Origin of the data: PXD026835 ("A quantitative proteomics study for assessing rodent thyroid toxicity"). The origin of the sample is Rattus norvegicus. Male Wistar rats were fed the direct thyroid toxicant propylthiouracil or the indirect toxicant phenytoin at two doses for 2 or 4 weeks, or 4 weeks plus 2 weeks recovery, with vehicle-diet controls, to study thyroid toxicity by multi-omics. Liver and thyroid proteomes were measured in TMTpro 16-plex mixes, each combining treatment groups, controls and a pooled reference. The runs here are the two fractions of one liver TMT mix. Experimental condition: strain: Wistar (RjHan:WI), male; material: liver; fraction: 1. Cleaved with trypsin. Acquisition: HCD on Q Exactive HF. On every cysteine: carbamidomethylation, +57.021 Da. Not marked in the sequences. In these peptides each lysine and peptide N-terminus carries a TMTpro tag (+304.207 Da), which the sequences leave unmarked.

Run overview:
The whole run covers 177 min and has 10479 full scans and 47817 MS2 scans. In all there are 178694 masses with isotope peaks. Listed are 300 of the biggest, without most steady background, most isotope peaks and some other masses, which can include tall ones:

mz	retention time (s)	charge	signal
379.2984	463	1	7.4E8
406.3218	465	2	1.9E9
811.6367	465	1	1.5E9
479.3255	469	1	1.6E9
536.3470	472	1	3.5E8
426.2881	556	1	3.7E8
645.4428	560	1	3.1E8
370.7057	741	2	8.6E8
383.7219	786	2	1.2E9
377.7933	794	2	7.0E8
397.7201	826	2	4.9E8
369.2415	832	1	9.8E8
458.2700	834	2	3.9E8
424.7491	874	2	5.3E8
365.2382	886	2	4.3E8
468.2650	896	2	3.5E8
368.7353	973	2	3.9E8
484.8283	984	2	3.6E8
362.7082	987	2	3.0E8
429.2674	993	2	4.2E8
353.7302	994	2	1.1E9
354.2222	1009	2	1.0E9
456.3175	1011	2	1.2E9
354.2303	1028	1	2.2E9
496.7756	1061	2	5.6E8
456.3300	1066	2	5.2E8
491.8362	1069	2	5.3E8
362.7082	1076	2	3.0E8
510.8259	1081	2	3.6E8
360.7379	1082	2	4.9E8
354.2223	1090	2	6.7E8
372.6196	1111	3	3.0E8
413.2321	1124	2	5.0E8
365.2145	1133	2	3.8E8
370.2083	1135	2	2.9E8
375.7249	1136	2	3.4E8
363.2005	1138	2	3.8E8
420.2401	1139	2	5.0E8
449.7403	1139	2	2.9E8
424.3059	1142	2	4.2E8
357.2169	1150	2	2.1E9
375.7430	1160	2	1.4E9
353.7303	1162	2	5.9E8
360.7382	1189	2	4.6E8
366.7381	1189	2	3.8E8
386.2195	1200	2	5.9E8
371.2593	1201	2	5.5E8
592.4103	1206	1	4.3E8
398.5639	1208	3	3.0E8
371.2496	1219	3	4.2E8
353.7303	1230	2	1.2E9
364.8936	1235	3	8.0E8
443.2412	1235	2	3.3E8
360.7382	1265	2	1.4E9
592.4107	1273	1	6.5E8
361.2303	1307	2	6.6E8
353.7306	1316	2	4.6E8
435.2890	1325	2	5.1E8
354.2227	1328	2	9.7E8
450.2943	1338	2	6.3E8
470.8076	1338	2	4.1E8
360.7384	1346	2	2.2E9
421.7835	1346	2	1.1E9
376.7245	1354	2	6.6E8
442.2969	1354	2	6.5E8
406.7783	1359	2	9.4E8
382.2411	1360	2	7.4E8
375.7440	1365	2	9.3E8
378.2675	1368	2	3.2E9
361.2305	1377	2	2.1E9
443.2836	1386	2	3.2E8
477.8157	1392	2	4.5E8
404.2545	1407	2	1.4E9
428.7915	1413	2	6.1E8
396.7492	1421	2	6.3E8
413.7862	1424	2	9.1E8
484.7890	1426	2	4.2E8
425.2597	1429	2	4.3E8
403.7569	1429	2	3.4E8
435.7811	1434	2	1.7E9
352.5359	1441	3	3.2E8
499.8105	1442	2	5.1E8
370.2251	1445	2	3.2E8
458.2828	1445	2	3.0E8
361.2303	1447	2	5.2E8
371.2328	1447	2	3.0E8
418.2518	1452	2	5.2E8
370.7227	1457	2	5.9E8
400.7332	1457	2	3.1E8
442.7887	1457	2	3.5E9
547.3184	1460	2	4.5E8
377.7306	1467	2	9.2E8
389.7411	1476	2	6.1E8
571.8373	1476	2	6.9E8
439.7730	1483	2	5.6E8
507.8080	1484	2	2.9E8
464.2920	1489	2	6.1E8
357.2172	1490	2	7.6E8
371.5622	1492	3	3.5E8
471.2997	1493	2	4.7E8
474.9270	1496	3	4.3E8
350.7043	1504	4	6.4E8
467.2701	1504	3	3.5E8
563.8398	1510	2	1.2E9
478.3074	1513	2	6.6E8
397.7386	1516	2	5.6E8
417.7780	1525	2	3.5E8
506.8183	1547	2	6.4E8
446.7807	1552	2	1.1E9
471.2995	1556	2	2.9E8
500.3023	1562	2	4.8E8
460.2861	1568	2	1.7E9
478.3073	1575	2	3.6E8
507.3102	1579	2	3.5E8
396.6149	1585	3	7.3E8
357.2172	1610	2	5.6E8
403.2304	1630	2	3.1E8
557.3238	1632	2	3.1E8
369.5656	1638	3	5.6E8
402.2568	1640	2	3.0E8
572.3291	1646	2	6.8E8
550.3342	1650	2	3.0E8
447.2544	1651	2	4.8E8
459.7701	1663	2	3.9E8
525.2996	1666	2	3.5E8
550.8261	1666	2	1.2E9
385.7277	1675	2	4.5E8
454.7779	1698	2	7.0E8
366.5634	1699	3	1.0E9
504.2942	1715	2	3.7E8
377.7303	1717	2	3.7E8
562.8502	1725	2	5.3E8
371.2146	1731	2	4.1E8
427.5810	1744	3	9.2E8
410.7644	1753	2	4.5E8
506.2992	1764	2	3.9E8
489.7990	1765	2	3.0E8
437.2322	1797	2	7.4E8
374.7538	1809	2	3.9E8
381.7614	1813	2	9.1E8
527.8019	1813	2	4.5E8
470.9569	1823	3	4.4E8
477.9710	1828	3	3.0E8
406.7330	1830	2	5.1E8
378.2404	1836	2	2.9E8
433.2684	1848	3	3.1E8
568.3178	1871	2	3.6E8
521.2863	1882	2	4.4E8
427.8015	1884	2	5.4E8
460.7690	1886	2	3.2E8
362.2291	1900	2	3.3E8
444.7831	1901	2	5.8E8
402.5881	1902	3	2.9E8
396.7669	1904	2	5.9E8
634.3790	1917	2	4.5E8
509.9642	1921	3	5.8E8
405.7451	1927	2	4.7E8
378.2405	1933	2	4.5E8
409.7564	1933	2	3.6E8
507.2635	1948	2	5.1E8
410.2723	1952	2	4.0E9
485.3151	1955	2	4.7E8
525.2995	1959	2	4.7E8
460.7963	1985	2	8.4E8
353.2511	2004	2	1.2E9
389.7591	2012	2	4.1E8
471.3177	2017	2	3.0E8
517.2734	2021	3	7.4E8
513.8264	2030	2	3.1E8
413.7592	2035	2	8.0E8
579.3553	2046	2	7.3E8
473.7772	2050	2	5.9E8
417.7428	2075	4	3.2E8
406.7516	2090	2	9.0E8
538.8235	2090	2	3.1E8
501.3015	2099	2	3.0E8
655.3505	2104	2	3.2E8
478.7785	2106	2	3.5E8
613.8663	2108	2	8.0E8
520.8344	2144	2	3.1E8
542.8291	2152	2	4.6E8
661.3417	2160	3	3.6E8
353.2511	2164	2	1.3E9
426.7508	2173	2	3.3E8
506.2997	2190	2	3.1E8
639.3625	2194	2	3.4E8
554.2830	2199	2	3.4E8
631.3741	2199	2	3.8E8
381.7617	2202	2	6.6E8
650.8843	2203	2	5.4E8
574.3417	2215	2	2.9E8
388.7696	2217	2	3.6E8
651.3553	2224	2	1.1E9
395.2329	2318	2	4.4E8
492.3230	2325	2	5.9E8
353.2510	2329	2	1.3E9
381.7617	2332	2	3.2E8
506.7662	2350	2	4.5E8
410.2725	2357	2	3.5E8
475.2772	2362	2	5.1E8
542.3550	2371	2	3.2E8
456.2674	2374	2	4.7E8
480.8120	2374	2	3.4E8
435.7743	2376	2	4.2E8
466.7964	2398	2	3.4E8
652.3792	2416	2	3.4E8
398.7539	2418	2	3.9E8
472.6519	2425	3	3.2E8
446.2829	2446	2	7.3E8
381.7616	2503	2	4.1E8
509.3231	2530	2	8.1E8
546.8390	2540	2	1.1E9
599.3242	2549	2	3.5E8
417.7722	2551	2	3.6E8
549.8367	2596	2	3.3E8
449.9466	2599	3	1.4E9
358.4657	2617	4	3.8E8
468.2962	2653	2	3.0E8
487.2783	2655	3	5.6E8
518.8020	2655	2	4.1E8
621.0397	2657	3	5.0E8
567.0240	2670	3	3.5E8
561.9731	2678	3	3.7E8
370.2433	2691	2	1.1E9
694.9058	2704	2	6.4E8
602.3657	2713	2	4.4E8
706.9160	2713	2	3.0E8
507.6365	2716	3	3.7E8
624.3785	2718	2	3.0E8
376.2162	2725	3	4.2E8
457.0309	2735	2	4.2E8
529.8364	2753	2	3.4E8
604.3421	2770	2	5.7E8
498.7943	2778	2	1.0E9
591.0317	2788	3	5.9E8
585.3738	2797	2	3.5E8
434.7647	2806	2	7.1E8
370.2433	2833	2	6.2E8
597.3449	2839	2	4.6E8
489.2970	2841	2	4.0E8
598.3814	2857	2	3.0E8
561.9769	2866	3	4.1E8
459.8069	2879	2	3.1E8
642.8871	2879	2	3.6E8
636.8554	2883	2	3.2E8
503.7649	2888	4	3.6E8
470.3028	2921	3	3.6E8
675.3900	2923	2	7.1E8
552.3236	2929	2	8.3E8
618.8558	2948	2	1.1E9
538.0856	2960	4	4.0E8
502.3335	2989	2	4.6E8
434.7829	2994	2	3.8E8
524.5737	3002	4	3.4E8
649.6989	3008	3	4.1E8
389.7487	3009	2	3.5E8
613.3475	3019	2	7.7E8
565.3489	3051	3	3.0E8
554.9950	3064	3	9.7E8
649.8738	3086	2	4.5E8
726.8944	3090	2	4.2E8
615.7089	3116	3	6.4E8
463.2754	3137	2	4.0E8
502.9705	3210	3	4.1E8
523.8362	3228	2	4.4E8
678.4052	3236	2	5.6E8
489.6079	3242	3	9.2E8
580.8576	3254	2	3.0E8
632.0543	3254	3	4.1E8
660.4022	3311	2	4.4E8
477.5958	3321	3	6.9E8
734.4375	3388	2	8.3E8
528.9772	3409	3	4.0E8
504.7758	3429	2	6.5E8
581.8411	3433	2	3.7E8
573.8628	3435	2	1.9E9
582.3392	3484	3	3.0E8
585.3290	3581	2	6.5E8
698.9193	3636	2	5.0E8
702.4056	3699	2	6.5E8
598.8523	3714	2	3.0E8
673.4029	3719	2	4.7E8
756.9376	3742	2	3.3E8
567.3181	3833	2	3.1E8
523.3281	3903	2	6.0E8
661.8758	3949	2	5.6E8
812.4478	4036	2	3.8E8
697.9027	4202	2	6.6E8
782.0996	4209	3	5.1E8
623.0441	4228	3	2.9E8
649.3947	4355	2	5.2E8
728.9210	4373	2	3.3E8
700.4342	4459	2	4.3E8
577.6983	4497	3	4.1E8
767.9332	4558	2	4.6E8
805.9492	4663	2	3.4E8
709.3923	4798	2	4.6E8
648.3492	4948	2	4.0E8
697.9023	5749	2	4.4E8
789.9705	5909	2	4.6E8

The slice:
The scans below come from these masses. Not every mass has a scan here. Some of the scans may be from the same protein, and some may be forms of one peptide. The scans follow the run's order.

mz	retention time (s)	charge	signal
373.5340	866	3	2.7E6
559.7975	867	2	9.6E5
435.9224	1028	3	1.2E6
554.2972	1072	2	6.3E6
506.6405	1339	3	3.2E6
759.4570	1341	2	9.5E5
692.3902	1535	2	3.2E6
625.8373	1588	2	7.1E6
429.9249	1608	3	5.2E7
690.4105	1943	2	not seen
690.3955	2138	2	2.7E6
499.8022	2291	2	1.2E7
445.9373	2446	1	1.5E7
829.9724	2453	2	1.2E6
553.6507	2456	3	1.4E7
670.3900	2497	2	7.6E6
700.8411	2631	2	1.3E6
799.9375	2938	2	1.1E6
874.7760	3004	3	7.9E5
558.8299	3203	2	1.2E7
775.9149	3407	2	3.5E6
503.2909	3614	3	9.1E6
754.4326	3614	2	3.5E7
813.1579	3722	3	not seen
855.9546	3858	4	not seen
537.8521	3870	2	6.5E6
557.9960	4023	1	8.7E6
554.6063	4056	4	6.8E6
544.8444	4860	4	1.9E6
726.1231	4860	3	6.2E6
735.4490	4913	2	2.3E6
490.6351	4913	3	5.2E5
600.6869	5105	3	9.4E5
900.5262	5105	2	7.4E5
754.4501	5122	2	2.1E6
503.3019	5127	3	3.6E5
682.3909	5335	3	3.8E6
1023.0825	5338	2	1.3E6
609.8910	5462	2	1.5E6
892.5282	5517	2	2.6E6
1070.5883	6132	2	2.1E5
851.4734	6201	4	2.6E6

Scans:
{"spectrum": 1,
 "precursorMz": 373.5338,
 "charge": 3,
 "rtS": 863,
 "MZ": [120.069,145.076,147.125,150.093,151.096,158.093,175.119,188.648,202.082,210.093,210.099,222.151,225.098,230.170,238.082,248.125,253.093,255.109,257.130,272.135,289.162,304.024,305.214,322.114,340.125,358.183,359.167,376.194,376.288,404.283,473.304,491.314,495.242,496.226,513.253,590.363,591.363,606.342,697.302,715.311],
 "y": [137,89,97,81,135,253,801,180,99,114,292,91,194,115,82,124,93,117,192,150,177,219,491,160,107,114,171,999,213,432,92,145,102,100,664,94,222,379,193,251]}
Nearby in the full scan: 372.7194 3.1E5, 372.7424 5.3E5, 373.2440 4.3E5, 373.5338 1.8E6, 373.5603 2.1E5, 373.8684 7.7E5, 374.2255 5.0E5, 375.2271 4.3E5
Possible sequences:
1. VSDHSNR: 0.99
From: Protein transport protein Sec31A (Sec31a, Q9Z2Q1)
Ions assigned:
y1-NH3	158.093
y1	175.119
internal-SN	202.082
y5+++	210.099
internal-HS	225.098
y4-H2O++	248.125
internal-DH	253.093
y4++	257.130
y2-NH3	272.135
y2	289.162
intact tag	305.214
internal-SDH-H2O	322.114
internal-SDH	340.125
y3-H2O	358.183
y3-NH3	359.167
y3	376.194
a1	376.288
b1	404.283
b2-H2O	473.304
b2	491.314
y4-H2O	495.242
y4-NH3	496.226
y4	513.253
b3	606.342
y6-H2O	697.302
y6	715.311

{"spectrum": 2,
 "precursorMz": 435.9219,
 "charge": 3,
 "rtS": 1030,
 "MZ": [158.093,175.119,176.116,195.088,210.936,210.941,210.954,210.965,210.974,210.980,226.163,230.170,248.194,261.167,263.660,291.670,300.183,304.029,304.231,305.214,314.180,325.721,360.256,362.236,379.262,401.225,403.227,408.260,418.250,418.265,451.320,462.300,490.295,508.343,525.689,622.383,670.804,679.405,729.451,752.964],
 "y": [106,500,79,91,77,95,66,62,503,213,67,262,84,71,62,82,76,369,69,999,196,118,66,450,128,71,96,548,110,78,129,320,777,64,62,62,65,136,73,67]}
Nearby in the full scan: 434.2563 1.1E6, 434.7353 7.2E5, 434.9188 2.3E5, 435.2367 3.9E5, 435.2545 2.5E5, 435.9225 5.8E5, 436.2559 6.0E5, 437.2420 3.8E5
Possible sequences:
1. GQHGGGGK: 0.99
From: Poly [ADP-ribose] polymerase 1 (Parp1, P27008)
Ions assigned:
y1++	226.163
intact tag	305.214
b3++	314.180
b1	362.236
y1	451.320
a2	462.300
b2	490.295
y2	508.343
y4	622.383
y5	679.405

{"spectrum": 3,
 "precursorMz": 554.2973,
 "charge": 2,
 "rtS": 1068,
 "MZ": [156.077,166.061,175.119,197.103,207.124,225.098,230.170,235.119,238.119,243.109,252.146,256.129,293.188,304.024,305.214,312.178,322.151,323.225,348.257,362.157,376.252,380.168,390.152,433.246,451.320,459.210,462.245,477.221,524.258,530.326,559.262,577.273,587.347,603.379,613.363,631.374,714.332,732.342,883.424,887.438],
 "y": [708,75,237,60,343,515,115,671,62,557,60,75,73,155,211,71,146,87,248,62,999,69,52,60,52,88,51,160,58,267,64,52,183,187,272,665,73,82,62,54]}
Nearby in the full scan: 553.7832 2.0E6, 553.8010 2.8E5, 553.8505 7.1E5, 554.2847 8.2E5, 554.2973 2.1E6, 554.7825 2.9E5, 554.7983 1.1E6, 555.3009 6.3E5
Possible sequences: no peptide assigned

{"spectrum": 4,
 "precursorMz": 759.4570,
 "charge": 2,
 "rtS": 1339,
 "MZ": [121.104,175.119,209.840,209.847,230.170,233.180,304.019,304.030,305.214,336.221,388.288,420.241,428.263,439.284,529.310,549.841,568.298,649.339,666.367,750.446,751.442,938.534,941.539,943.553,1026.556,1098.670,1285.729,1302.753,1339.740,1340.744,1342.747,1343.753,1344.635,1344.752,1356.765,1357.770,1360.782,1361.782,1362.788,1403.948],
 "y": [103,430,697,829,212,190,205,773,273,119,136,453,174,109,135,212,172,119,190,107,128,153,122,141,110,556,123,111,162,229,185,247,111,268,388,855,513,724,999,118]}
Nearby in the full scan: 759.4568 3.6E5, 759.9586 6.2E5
Possible sequences:
1. DKHTGPVR: 0.99
From: Protein transport protein Sec31A (Sec31a, Q9Z2Q1)
Ions assigned:
y1	175.119
intact tag	305.214
b1	420.241
y4	428.263
y5	529.310
y7++	549.841
y6-NH3	649.339
y6	666.367
precursor-H2O++	750.446
y7	1098.670

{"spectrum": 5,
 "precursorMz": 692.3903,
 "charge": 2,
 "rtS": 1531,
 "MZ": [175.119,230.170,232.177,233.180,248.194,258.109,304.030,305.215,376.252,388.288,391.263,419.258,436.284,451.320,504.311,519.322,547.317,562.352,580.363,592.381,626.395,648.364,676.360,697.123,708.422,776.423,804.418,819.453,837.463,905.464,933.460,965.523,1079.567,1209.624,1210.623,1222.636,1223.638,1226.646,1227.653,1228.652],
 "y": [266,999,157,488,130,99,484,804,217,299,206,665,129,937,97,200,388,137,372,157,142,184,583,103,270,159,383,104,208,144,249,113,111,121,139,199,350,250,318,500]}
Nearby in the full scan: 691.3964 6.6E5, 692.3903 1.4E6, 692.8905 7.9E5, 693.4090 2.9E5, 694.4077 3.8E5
Possible sequences:
1. NAADGAEK: 0.50
From: Zinc finger protein 217 (Zfp217, D4AB75), if the peptide is right
Ions assigned:
internal-AAD	258.109
intact tag	305.215
a1	391.263
b1	419.258
y1	451.320
y2-H2O	562.352
y2	580.363
a4	648.364
b4	676.360
y4	708.422
a6	776.423
b6	804.418
a7	905.464
b7	933.460
y7	965.523

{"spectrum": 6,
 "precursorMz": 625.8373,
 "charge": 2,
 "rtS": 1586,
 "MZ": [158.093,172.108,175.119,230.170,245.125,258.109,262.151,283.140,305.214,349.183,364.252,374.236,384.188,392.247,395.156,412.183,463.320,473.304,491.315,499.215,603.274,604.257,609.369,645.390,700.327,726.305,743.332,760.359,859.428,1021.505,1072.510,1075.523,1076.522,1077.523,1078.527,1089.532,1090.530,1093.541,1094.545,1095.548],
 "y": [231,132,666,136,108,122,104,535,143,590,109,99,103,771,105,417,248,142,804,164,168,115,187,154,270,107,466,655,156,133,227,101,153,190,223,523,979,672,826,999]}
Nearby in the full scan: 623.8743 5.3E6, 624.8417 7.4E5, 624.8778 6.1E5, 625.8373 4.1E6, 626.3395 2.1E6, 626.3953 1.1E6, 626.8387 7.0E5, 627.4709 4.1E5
Possible sequences:
1. SVPGQESSR: 0.99
From: Protein transport protein Sec31A (Sec31a, Q9Z2Q1)
Ions assigned:
y1-NH3	158.093
y1	175.119
y2-NH3	245.125
y2	262.151
internal-PGQ	283.140
intact tag	305.214
y3	349.183
a1	364.252
b1	392.247
internal-PGQE	412.183
a2	463.320
b2-H2O	473.304
b2	491.315
internal-PGQES	499.215
b4	645.390
y7-NH3	743.332
y7	760.359
y8	859.428

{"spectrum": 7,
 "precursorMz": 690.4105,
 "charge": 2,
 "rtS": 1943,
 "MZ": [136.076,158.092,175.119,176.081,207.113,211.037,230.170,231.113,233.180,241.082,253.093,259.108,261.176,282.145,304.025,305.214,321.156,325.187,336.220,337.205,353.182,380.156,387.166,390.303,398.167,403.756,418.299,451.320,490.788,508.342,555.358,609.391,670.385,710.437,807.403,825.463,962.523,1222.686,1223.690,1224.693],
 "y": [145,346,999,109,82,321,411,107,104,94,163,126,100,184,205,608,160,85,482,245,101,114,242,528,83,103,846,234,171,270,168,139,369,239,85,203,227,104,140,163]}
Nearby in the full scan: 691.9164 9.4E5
Possible sequences:
1. IHDTTGK: 0.99
From: Fibrinogen gamma chain (Fgg, P02680)
Ions assigned:
intact tag	305.214
a1	390.303
b1	418.299
y1	451.320
y2	508.342
b2	555.358
y3	609.391
b3	670.385
y4	710.437
y5	825.463
y6	962.523

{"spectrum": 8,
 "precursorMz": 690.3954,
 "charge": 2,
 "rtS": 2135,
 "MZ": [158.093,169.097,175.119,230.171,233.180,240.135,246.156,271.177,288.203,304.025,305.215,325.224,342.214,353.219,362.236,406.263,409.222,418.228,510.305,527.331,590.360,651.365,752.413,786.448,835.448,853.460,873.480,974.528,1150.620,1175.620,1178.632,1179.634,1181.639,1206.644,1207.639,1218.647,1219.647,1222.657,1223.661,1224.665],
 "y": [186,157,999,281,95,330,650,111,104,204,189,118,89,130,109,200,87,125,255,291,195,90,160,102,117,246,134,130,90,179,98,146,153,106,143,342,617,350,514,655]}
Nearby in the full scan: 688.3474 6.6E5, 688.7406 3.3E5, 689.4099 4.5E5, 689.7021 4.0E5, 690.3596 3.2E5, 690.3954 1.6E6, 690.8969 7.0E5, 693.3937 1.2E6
Possible sequences:
1. TTSGTTPAAIR: 0.99
From: Macrophage-capping protein (Capg, Q6AYC4)
Ions assigned:
y1-NH3	158.093
y1	175.119
internal-PAA	240.135
y2-NH3	271.177
y2	288.203
intact tag	305.215
y3-NH3	342.214
internal-PAAI	353.219
b1	406.263
y5-NH3	510.305
y5	527.331
b4	651.365
b5	752.413
y8	786.448
b6-H2O	835.448
b6	853.460
y9	873.480
y10	974.528

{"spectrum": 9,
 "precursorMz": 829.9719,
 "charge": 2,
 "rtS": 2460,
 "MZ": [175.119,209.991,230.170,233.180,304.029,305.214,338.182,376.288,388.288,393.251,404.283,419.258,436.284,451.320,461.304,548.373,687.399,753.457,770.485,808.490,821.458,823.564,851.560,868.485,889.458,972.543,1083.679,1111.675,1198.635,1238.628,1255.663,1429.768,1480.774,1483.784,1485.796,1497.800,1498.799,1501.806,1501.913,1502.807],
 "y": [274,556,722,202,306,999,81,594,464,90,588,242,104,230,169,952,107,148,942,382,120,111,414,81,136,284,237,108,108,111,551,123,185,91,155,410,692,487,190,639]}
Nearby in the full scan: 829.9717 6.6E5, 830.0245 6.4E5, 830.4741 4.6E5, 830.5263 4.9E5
Possible sequences:
1. VGPESDKYR: 0.99
From: Fibrinogen gamma chain (Fgg, P02680)
Ions assigned:
y1	175.119
intact tag	305.214
y2	338.182
a1	376.288
b1	404.283
b2	461.304
b4	687.399
y3-NH3	753.457
y3	770.485
precursor-NH3++	821.458
y4-NH3	868.485
b6	889.458
y5	972.543
y7	1198.635
y8-NH3	1238.628
y8	1255.663

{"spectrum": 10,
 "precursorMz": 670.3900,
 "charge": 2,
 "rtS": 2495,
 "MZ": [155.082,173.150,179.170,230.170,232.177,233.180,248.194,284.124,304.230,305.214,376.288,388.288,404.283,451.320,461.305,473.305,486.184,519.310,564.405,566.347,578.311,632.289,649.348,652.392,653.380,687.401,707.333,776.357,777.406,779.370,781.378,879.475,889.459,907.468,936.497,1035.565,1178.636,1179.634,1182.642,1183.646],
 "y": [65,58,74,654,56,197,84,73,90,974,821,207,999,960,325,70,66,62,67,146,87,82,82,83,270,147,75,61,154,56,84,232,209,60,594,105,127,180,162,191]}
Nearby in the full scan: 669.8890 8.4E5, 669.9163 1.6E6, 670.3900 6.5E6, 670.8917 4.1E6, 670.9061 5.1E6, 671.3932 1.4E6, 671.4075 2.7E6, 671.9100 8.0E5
Compared with scan 9, this peptide measures about 319.16 Da lighter. Shared peaks include that scan's b1, b2, b4 and b6. Shifted by that mass: that scan's y3 to 451.320 (y1 here), y5 to 653.380 (y3 here), y7 to 879.475 (y5 here), y8 to 936.497 (y6 here).
Possible sequences:
1. VGPESDK: 0.99
From: Fibrinogen gamma chain (Fgg, P02680)
Ions assigned:
internal-GP	155.082
internal-GPE	284.124
intact tag	305.214
a1	376.288
b1	404.283
y1	451.320
b2	461.305
y2	566.347
y3	653.380
b4	687.401
y5	879.475
b6	889.459
y6	936.497

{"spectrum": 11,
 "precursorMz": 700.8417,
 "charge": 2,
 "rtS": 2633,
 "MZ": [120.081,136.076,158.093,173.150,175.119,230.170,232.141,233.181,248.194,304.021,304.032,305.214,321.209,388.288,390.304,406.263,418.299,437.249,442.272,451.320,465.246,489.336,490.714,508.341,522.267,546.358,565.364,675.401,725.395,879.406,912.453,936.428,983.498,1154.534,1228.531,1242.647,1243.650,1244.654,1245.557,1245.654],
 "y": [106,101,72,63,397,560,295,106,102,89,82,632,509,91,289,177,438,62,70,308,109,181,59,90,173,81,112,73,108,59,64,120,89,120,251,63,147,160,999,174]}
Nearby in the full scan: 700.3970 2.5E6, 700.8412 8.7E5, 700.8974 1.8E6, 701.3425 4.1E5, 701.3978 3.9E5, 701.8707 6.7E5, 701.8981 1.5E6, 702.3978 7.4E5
Possible sequences:
1. CGPCNSFVR: 0.90
Ions assigned:
Imm-F	120.081
y1-NH3	158.093
y1	175.119
intact tag	305.214
a1	437.249
b1	465.246
b2	522.267
y8	936.428
Another precursor seems to contribute: LAGECGGK, charge 2, m/z 700.40; its peaks: y1 451.320, b2 489.336, y2 508.341, b3 546.358, y3 565.364, b4 675.401, y4 725.395

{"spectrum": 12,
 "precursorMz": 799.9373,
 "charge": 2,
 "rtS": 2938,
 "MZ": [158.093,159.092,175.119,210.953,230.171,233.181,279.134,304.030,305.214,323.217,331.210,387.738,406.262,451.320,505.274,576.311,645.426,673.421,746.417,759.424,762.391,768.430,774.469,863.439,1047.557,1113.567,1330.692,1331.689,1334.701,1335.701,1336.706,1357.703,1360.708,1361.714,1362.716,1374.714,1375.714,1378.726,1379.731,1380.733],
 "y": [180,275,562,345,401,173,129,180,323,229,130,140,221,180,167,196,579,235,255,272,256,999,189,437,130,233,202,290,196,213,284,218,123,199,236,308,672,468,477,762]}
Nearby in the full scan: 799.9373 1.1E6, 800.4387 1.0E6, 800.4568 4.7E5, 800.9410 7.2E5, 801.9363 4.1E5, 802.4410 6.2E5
Possible sequences: none found

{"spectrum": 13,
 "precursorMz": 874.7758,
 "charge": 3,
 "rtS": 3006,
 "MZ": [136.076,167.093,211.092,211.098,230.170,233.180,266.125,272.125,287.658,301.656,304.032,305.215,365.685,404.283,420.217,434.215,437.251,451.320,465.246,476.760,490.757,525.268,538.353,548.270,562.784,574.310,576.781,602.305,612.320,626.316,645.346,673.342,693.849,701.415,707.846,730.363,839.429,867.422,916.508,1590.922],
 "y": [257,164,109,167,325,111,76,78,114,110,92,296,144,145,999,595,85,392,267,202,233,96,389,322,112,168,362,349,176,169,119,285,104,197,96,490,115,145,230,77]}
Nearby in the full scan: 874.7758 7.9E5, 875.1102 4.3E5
Possible sequences:
1. CHAGHLN[Deamidated]GVYYQGGTYSK via the M+1 peak: 0.90
From: Fibrinogen gamma chain (Fgg, P02680)
Ions assigned:
Imm-Y	136.076
internal-HAG	266.125
internal-N[Deamidated]GV	272.125
b2++	301.656
intact tag	305.215
b4++	365.685
b5++	434.215
a1	437.251
y1	451.320
b1	465.246
b6++	490.757
y2	538.353
b7++	548.270
a2	574.310
b8++	576.781
b2	602.305
b9++	626.316
a3	645.346
b3	673.342
y3	701.415
b10++	707.846
b4	730.363
a5	839.429
b5	867.422
y6	916.508

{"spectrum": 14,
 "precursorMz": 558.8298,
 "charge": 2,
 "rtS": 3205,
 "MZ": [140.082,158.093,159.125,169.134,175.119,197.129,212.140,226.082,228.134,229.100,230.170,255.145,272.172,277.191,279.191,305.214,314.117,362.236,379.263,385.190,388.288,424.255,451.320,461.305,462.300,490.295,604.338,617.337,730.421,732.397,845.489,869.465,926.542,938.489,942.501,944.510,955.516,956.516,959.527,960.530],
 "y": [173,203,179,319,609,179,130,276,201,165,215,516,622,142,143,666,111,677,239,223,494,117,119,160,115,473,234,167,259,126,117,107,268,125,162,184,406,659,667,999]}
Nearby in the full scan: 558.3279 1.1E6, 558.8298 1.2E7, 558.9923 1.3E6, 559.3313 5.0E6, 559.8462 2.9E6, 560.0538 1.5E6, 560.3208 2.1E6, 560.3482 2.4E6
Possible sequences:
1. MPAQIPR: 0.80
From: Intraflagellar transport associated protein (Iftap, A0ABK0L9T8), if the peptide is right
Ions assigned:
y1-NH3	158.093
y1	175.119
y2-NH3	255.145
y2	272.172
intact tag	305.214
b4	732.397
b5	845.489

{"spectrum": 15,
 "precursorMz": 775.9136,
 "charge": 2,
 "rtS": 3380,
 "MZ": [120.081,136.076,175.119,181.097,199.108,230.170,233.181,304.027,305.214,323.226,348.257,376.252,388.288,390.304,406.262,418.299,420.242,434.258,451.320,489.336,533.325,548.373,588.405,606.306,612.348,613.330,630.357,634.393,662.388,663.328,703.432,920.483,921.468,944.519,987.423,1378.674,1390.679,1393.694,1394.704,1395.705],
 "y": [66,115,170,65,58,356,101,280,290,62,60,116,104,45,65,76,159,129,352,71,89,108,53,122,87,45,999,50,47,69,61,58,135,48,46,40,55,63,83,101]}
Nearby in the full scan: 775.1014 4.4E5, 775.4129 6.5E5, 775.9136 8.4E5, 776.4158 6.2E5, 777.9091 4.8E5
Possible sequences:
1. EVLCDPTVASR: 0.90
From: Protein pelota homolog (Pelo, Q5XIP1)
Ions assigned:
y1	175.119
intact tag	305.214
a1	406.262
b1	434.258
b2	533.325
y6-H2O	612.348
y6-NH3	613.330
y6	630.357
b5	921.468

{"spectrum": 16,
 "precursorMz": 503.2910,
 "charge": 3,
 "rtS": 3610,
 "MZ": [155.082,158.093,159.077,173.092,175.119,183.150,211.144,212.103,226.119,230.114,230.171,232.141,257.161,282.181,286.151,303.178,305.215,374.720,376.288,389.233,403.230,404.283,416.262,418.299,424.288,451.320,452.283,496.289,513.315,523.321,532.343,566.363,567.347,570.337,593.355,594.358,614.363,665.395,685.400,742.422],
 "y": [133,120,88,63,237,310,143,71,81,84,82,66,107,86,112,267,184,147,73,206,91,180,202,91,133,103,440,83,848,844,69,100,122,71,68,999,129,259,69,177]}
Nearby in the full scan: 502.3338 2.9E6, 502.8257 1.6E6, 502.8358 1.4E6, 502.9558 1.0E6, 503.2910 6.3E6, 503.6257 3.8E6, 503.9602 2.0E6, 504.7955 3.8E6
Possible sequences:
1. FAAATGATPIAGR: 0.99
From: Small ribosomal subunit protein uS2 (Rpsa, P38983)
Ions assigned:
internal-AT-H2O	155.082
y1-NH3	158.093
internal-TG	159.077
internal-AT	173.092
y1	175.119
internal-PI-CO	183.150
internal-PI	211.144
internal-ATG-H2O	212.103
internal-ATG	230.114
y2	232.141
y5++	257.161
internal-PIA	282.181
y3-NH3	286.151
y3	303.178
intact tag	305.215
y4	416.262
a1	424.288
b1	452.283
y5-NH3	496.289
y5	513.315
b2	523.321
a3	566.363
b3	594.358
y6	614.363
b4	665.395
y7	685.400
y8	742.422

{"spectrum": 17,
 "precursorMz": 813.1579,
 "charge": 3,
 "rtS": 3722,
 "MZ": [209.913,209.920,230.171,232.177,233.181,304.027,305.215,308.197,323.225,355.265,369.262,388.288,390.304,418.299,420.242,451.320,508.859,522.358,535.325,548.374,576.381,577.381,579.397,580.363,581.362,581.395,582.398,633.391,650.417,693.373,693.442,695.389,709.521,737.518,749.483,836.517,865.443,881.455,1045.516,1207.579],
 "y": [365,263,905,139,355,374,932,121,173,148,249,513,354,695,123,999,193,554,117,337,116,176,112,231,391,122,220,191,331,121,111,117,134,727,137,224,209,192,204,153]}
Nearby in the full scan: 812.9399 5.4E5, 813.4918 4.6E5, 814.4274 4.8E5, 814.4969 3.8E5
Possible sequences:
1. KPPLLNNTDSVQAK: 0.99
From: Poly [ADP-ribose] polymerase 1 (Parp1, P27008)
Ions assigned:
intact tag	305.215
internal-PPL	308.197
b1++	369.262
y1	451.320
y2	522.358
internal-PPLLN	535.325
b5++	579.397
y3-NH3	633.391
y3	650.417
b7++	693.442
a1	709.521
b1	737.518
y4	749.483
y5	836.517

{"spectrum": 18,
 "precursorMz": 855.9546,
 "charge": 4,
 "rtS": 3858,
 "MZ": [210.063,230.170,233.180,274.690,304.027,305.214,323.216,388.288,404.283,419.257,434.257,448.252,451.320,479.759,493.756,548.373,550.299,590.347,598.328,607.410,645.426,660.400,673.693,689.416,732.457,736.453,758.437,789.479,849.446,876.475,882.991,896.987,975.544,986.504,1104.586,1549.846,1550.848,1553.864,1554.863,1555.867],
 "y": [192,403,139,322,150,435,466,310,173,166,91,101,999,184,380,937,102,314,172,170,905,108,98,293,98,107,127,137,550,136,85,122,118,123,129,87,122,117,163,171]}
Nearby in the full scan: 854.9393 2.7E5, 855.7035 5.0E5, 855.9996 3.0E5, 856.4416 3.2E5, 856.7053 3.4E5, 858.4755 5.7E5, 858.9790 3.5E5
Possible sequences:
1. VGEVCHITCKPEYAYGSAGSPPK via the M+1 peak: 0.99
From: Peptidyl-prolyl cis-trans isomerase FKBP4 (Fkbp4, Q9QVC8)
Ions assigned:
y2++	274.690
intact tag	305.214
y3++	323.216
b1	404.283
y1	451.320
b6++	493.756
y2	548.373
b7++	550.299
b3	590.347
b10+++	598.328
y3	645.426
b12+++	673.693
b4	689.416
y4	732.457
y5	789.479
b5	849.446
b10++	896.987
b6	986.504

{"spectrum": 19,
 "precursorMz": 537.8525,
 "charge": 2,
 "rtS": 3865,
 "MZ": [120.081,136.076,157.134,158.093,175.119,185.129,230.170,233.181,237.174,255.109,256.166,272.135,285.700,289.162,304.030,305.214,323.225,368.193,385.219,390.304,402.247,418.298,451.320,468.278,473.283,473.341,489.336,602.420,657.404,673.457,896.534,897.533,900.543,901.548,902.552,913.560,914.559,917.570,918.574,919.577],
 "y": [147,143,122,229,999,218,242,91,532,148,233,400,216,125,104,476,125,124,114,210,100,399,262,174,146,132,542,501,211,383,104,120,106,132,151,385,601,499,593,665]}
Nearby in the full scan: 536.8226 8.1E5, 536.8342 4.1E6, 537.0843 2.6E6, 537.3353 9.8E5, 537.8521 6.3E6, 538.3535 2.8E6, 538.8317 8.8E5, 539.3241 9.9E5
Possible sequences:
1. IALALNR: 0.99
From: Protein transport protein Sec31A (Sec31a, Q9Z2Q1)
Ions assigned:
y1-NH3	158.093
y1	175.119
internal-ALA	256.166
y2-NH3	272.135
y2	289.162
intact tag	305.214
y3-NH3	385.219
a1	390.304
y3	402.247
b1	418.298
y4	473.283
b2	489.336
b3	602.420
y6	657.404
b4	673.457

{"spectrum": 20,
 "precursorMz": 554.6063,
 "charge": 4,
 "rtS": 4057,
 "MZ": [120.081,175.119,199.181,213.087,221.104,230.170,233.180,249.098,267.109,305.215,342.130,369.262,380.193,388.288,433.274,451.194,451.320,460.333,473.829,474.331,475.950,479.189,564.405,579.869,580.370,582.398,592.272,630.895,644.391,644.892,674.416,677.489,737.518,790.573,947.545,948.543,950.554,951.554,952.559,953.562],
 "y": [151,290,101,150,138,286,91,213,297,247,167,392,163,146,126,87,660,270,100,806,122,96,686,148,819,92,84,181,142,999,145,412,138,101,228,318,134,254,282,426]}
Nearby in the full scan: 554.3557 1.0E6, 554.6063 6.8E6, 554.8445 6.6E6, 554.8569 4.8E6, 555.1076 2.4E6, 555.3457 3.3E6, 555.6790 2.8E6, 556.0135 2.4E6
Possible sequences:
1. KPIPDEHLILK: 0.99
From: Protein transport protein Sec31A (Sec31a, Q9Z2Q1)
Ions assigned:
internal-PD	213.087
internal-EH-H2O	249.098
internal-EH	267.109
intact tag	305.215
internal-PDE	342.130
b1++	369.262
internal-EHL	380.193
y1	451.320
b3++	474.331
b7+++	475.950
internal-PDEH	479.189
y2	564.405
b5++	580.370
internal-PDEHL	592.272
b6++	644.892
y3	677.489
b1	737.518
y4	790.573

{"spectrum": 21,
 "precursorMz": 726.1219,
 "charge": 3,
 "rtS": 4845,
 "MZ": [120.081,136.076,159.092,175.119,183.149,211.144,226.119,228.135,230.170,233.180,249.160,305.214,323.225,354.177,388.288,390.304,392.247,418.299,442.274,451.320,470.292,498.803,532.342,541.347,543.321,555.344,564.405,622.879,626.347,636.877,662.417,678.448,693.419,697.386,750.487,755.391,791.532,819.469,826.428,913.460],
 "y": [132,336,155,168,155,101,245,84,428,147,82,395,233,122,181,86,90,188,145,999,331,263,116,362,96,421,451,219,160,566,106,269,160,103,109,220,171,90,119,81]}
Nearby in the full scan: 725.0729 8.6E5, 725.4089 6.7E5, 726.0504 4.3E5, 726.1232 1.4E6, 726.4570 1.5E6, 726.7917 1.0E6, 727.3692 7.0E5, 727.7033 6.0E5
Possible sequences:
1. KSDGIYIINLK: 0.99
From: Small ribosomal subunit protein uS2 (Rpsa, P38983)
Ions assigned:
Imm-Y	136.076
internal-IN	228.135
intact tag	305.214
y1	451.320
b3++	470.292
b4++	498.803
b5++	555.344
y2	564.405
b6++	636.877
y3	678.448
b7++	693.419
y4	791.532
Another precursor seems to contribute: SSFEASCPQQWIK, charge 3, m/z 726.05; its peaks: b3 626.347, y3 750.487, b4 755.391, b5 826.428, b6 913.460

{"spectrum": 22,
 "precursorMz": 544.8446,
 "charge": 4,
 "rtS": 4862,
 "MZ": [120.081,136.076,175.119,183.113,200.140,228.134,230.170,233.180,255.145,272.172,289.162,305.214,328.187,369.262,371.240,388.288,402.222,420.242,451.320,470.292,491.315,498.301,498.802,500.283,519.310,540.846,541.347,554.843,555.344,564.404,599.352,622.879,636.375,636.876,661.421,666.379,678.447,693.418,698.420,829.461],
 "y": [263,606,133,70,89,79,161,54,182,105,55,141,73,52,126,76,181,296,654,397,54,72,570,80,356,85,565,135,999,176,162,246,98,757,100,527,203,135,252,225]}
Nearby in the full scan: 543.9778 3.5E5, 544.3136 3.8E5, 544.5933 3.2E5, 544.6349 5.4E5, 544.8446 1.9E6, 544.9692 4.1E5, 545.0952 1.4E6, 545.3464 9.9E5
Same neutral mass as scan 21, at another charge and at about the same time. The peaks in common include that scan's b3++, b4++, b5++, b6++, b7++, y1, y2 and y3.
Possible sequences:
1. KSDGIYIINLK: 0.99
From: Small ribosomal subunit protein uS2 (Rpsa, P38983)
Ions assigned:
Imm-Y	136.076
internal-IN-CO	200.140
internal-IN	228.134
intact tag	305.214
b1++	369.262
y1	451.320
b3++	470.292
b4++	498.802
b5++	555.344
y2	564.404
b6++	636.876
y3-NH3	661.421
y3	678.447
b7++	693.418

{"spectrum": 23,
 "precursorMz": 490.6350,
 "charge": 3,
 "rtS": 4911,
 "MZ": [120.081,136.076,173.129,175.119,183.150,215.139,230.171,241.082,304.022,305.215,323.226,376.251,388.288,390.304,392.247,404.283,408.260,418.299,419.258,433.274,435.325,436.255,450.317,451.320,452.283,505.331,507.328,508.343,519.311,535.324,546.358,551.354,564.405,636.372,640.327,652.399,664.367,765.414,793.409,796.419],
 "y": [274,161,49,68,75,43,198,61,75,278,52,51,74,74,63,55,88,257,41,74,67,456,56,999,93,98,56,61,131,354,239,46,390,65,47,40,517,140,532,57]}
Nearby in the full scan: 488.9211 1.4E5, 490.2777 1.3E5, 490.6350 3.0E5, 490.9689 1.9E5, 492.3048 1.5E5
Possible sequences:
1. MVEEILK: 0.98
From: Fibrinogen gamma chain (Fgg, P02680)
Ions assigned:
intact tag	305.215
a1	408.260
b1	436.255
y1	451.320
a2	507.328
b2	535.324
y2	564.405
a3	636.372
b3	664.367
a4	765.414
b4	793.409

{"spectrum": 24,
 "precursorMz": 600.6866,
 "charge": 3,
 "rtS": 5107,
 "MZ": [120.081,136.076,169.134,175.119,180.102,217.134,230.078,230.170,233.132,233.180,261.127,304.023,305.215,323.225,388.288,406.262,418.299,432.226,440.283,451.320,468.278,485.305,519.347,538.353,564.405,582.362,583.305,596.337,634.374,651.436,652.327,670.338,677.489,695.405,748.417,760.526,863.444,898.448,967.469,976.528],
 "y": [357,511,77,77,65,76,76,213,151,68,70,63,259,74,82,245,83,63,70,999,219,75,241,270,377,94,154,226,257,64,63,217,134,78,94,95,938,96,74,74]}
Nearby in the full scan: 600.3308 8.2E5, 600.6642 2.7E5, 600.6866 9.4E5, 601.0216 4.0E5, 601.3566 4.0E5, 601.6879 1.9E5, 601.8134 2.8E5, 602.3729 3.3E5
Possible sequences:
1. TLN[Deamidated]NDIM[Oxidation]LIK: 0.98
From: Serine protease 1 (Prss1, P00762) (or a close relative)
Ions assigned:
internal-N[Deamidated]N	230.078
internal-IM[Oxidation]-CO	233.132
internal-IM[Oxidation]	261.127
intact tag	305.215
b1	406.262
y1	451.320
b2	519.347
y2	564.405
b3	634.374
y3	677.489
b4	748.417
y4-CH4SO	760.526
b5	863.444
b6	976.528

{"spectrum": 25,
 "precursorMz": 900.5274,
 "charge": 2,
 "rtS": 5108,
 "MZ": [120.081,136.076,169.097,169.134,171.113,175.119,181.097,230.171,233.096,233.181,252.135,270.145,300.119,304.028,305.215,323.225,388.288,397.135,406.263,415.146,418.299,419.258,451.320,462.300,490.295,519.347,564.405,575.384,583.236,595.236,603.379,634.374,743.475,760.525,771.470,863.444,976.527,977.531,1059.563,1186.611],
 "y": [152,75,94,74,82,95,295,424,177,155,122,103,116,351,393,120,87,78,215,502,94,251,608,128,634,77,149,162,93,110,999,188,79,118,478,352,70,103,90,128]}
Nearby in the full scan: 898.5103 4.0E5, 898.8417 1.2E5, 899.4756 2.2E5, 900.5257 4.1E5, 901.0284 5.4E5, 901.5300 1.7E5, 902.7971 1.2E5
Same neutral mass as scan 24, at another charge and at about the same time. Shared peaks include scan 24's b1, b2, b3, b5, b6, y1 and y2.
Possible sequences:
1. TLN[Deamidated]NDIM[Oxidation]LIK: 0.98
From: Serine protease 1 (Prss1, P00762) (or a close relative)
Ions assigned:
intact tag	305.215
b1	406.263
y1	451.320
b2	519.347
y2	564.405
b3	634.374
y4-CH4SO	760.525
b5	863.444
b6	976.527
b7-CH4SO	1059.563

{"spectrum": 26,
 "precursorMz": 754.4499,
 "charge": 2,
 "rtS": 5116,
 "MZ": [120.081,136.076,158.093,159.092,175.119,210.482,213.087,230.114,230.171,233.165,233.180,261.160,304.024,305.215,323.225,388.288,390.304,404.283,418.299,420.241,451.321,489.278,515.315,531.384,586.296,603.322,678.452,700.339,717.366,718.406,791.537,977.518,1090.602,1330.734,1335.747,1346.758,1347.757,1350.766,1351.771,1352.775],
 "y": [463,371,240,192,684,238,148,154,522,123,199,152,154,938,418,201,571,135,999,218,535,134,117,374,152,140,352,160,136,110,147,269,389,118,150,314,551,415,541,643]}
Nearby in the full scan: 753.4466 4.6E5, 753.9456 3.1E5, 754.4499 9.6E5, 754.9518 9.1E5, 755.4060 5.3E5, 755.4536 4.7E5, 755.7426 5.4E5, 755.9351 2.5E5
Possible sequences:
1. IIFLNNSGGLR: 0.99
From: N-acetylglutamate synthase (Nags, D4A904)
Ions assigned:
Imm-F	120.081
y1-NH3	158.093
y1	175.119
internal-IF-CO	233.165
internal-IF	261.160
intact tag	305.215
a1	390.304
b1	418.299
y5	489.278
b2	531.384
y6-NH3	586.296
y6	603.322
b3	678.452
y7-NH3	700.339
y7	717.366
b4	791.537
y9	977.518
y10	1090.602

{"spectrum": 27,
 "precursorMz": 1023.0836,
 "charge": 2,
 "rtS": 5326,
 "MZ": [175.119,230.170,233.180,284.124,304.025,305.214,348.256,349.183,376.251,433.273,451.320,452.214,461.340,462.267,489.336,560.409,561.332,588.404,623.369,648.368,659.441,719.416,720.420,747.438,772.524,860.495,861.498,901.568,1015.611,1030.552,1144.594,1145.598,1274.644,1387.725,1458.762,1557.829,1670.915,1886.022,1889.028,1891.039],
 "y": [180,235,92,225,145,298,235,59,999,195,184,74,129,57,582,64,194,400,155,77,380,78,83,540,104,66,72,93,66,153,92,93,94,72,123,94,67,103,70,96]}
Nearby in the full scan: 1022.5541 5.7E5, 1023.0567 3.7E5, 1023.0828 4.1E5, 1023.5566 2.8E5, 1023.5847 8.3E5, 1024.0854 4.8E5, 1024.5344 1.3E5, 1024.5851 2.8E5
Possible sequences:
1. AIVAIENPADVSVISSR: 0.99
From: Small ribosomal subunit protein uS2 (Rpsa, P38983)
Ions assigned:
y1	175.119
internal-PAD	284.124
intact tag	305.214
a1	348.256
y3	349.183
b1	376.251
a2	461.340
y4	462.267
b2	489.336
a3	560.409
y5	561.332
b3	588.404
y6	648.368
b4	659.441
y7	747.438
b5	772.524
b6	901.568
b7	1015.611
y10	1030.552
y11	1144.594
y11 isotope	1145.598

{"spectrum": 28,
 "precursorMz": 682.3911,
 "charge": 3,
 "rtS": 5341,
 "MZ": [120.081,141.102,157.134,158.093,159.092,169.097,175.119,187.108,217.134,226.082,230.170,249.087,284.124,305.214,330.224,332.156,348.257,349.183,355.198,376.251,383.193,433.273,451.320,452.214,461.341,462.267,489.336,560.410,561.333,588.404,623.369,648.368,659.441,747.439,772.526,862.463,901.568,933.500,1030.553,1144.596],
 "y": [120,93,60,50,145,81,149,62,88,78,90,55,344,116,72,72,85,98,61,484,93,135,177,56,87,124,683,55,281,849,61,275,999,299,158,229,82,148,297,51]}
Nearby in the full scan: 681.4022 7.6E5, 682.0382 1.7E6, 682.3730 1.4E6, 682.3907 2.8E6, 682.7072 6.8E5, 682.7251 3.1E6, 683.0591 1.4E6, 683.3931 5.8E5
Same neutral mass as scan 27, at another charge and at about the same time. The peaks in common include that scan's y1, y3, y4, y5, y6, y7, y10 and y11.
Possible sequences:
1. AIVAIENPADVSVISSR: 0.99
From: Small ribosomal subunit protein uS2 (Rpsa, P38983)
Ions assigned:
internal-PA-CO	141.102
y1-NH3	158.093
internal-PA	169.097
y1	175.119
internal-VS	187.108
internal-PAD	284.124
intact tag	305.214
y3-NH3	332.156
a1	348.257
y3	349.183
b1	376.251
internal-PADV	383.193
a2	461.341
y4	462.267
b2	489.336
a3	560.410
y5	561.333
b3	588.404
y6	648.368
b4	659.441
y7	747.439
b5	772.526
y8	862.463
b6	901.568
y9	933.500
y10	1030.553
y11	1144.596

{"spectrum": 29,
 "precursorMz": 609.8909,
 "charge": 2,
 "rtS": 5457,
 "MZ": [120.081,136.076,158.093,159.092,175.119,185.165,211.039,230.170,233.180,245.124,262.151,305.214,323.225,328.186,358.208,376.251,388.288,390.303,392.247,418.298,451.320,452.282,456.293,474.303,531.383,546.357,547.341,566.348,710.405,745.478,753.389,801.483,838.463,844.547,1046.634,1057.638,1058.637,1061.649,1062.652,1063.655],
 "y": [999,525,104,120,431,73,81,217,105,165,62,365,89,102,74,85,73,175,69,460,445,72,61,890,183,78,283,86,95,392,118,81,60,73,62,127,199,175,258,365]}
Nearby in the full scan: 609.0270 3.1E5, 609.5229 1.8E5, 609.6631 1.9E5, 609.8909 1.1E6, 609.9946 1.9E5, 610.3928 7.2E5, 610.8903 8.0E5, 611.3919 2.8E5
Possible sequences:
1. LIVDVLSR: 0.99
From: N-acetylglutamate synthase (Nags, D4A904)
Ions assigned:
y1-NH3	158.093
y1	175.119
y2-NH3	245.124
y2	262.151
intact tag	305.214
internal-IVD	328.186
y3-NH3	358.208
a1	390.303
b1	418.298
y4-H2O	456.293
y4	474.303
b2	531.383
b4	745.478
y7	801.483
b5	844.547

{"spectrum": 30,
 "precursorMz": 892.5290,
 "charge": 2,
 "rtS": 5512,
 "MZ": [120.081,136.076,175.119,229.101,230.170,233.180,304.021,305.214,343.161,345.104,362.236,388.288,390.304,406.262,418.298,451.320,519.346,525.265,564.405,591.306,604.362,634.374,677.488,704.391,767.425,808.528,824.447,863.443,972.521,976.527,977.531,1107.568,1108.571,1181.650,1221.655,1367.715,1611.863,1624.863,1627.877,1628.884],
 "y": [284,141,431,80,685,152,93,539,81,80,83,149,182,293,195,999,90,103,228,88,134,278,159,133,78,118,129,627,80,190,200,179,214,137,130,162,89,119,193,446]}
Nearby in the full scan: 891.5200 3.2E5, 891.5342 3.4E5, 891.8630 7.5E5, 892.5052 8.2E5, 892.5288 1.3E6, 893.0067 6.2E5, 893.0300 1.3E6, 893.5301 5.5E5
Against scan 24, the neutral mass is about 15.99 Da lighter. The peaks in common include that scan's b1, b2, b3, b5, b6, y1, y2 and y3.
Possible sequences:
1. TLN[Deamidated]NDIMLIK: 0.98
From: Serine protease 1 (Prss1, P00762) (or a close relative)
Ions assigned:
intact tag	305.214
internal-LN[Deamidated]N	343.161
internal-N[Deamidated]ND	345.104
b1	406.262
y1	451.320
b2	519.346
y2	564.405
b3	634.374
y3	677.488
y4	808.528
b5	863.443
b6	976.527
b6 isotope	977.531
b7	1107.568
b7 isotope	1108.571

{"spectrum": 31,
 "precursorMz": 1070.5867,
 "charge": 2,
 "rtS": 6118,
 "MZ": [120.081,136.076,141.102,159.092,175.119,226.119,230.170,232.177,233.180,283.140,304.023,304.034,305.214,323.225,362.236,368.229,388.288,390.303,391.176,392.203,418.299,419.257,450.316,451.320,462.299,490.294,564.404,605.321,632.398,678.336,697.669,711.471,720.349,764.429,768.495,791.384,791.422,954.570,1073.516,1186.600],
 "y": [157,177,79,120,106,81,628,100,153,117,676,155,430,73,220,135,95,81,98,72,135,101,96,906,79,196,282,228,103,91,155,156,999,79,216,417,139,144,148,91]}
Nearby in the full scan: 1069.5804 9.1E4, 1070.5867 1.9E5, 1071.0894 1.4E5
Possible sequences:
1. GQDDAPAGGIWGFIK: 0.99
From: Protein PRRC1 (Prrc1, Q3T1I4)
Ions assigned:
Imm-F	120.081
Imm-W	159.092
internal-PAG	226.119
internal-PAGG	283.140
intact tag	305.214
b1	362.236
internal-WGF	391.176
y1	451.320
a2	462.299
b2	490.294
y2	564.404
b3	605.321
y3	711.471
b4	720.349
y4	768.495
b5	791.384
y5	954.570
b9	1073.516
b10	1186.600

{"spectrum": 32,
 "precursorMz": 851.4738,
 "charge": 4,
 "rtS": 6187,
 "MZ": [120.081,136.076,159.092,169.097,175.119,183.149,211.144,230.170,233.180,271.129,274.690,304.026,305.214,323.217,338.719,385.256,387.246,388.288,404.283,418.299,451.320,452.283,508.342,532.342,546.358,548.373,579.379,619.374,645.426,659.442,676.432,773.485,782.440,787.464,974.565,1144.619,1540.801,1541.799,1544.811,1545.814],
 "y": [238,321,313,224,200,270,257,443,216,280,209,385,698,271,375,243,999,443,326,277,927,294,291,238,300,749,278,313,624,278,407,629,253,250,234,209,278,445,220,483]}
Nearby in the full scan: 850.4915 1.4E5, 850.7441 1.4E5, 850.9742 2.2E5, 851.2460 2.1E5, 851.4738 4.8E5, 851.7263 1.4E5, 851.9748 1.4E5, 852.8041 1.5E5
Possible sequences:
1. VQSPAVEEPPWTPLPTPLESPAPPAGK via the M+2 peak: 0.90
From: N-acetylglutamate synthase (Nags, D4A904)
Ions assigned:
Imm-W	159.092
intact tag	305.214
y4++	338.719
y5++	387.246
b1	404.283
y1	451.320
y2	508.342
b2	532.342
y3	579.379
b3	619.374
y4	676.432
y5	773.485
b5	787.464
b8	1144.619

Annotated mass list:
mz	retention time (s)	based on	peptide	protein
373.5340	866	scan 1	VSDHSNR	Sec31a
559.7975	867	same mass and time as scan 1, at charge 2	VSDHSNR	Sec31a
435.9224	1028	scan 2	GQHGGGGK	Parp1
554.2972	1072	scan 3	no label	-
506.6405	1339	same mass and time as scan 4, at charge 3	DKHTGPVR	Sec31a
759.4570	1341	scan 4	DKHTGPVR	Sec31a
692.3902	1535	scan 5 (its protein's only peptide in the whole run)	NAADGAEK (uncertain)	Zfp217, if the peptide is right (rests on one peptide)
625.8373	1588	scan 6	SVPGQESSR	Sec31a
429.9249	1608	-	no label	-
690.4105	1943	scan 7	IHDTTGK	Fgg
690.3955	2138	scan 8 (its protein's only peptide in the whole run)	TTSGTTPAAIR	Capg (rests on one peptide)
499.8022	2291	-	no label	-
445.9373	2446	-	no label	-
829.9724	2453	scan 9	VGPESDKYR	Fgg
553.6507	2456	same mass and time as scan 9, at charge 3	VGPESDKYR	Fgg
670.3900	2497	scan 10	VGPESDK	Fgg
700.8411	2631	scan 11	CGPCNSFVR	-
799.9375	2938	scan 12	no label	-
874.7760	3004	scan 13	CHAGHLN[Deamidated]GVYYQGGTYSK via the M+1 peak	Fgg
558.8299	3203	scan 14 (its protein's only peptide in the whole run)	MPAQIPR (uncertain)	Iftap, if the peptide is right (rests on one peptide)
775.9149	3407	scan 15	EVLCDPTVASR	Pelo
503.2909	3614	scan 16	FAAATGATPIAGR	Rpsa
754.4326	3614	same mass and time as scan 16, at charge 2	FAAATGATPIAGR	Rpsa
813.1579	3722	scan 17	KPPLLNNTDSVQAK	Parp1
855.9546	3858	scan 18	VGEVCHITCKPEYAYGSAGSPPK via the M+1 peak	Fkbp4
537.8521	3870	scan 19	IALALNR	Sec31a
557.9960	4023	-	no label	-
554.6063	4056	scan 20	KPIPDEHLILK	Sec31a
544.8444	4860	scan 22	KSDGIYIINLK	Rpsa
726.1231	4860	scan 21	KSDGIYIINLK	Rpsa
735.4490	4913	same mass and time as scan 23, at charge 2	MVEEILK	Fgg
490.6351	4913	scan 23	MVEEILK	Fgg
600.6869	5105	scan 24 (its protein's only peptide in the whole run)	TLN[Deamidated]NDIM[Oxidation]LIK	Prss1 (or a close relative) (rests on one peptide)
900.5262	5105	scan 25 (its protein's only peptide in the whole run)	TLN[Deamidated]NDIM[Oxidation]LIK	Prss1 (or a close relative) (rests on one peptide)
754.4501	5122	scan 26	IIFLNNSGGLR	Nags
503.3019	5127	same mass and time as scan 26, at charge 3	IIFLNNSGGLR	Nags
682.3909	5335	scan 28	AIVAIENPADVSVISSR	Rpsa
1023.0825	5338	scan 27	AIVAIENPADVSVISSR	Rpsa
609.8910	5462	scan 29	LIVDVLSR	Nags
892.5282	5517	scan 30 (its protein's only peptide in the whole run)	TLN[Deamidated]NDIMLIK	Prss1 (or a close relative) (rests on one peptide)
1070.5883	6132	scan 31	GQDDAPAGGIWGFIK	Prrc1
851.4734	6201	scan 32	VQSPAVEEPPWTPLPTPLESPAPPAGK via the M+2 peak	Nags

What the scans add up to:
- Scans 1, 4, 6, 19 and 20: 5 peptides of Protein transport protein Sec31A (Sec31a, Q9Z2Q1). These scans cover residues 119-126, 207-213, 503-509, 793-801 and 1139-1149 of its 1249 residues.
- Scans 2 and 17: 2 peptides of Poly [ADP-ribose] polymerase 1 (Parp1, P27008). These scans cover residues 98-105 and 748-761 of its 1014 residues.
- Scans 7, 9, 10, 13 and 23: 5 peptides of Fibrinogen gamma chain (Fgg, P02680). These scans cover residues 115-121, 171-177, 293-301 and 365-382 of its 445 residues.
- Scans 16, 21, 22, 27 and 28: 3 peptides of Small ribosomal subunit protein uS2 (Rpsa, P38983). These scans cover residues 42-52, 64-80 and 90-102 of its 295 residues.
- Scans 26, 29 and 32: 3 peptides of N-acetylglutamate synthase (Nags, D4A904). These scans cover residues 123-149, 340-350 and 385-392 of its 584 residues.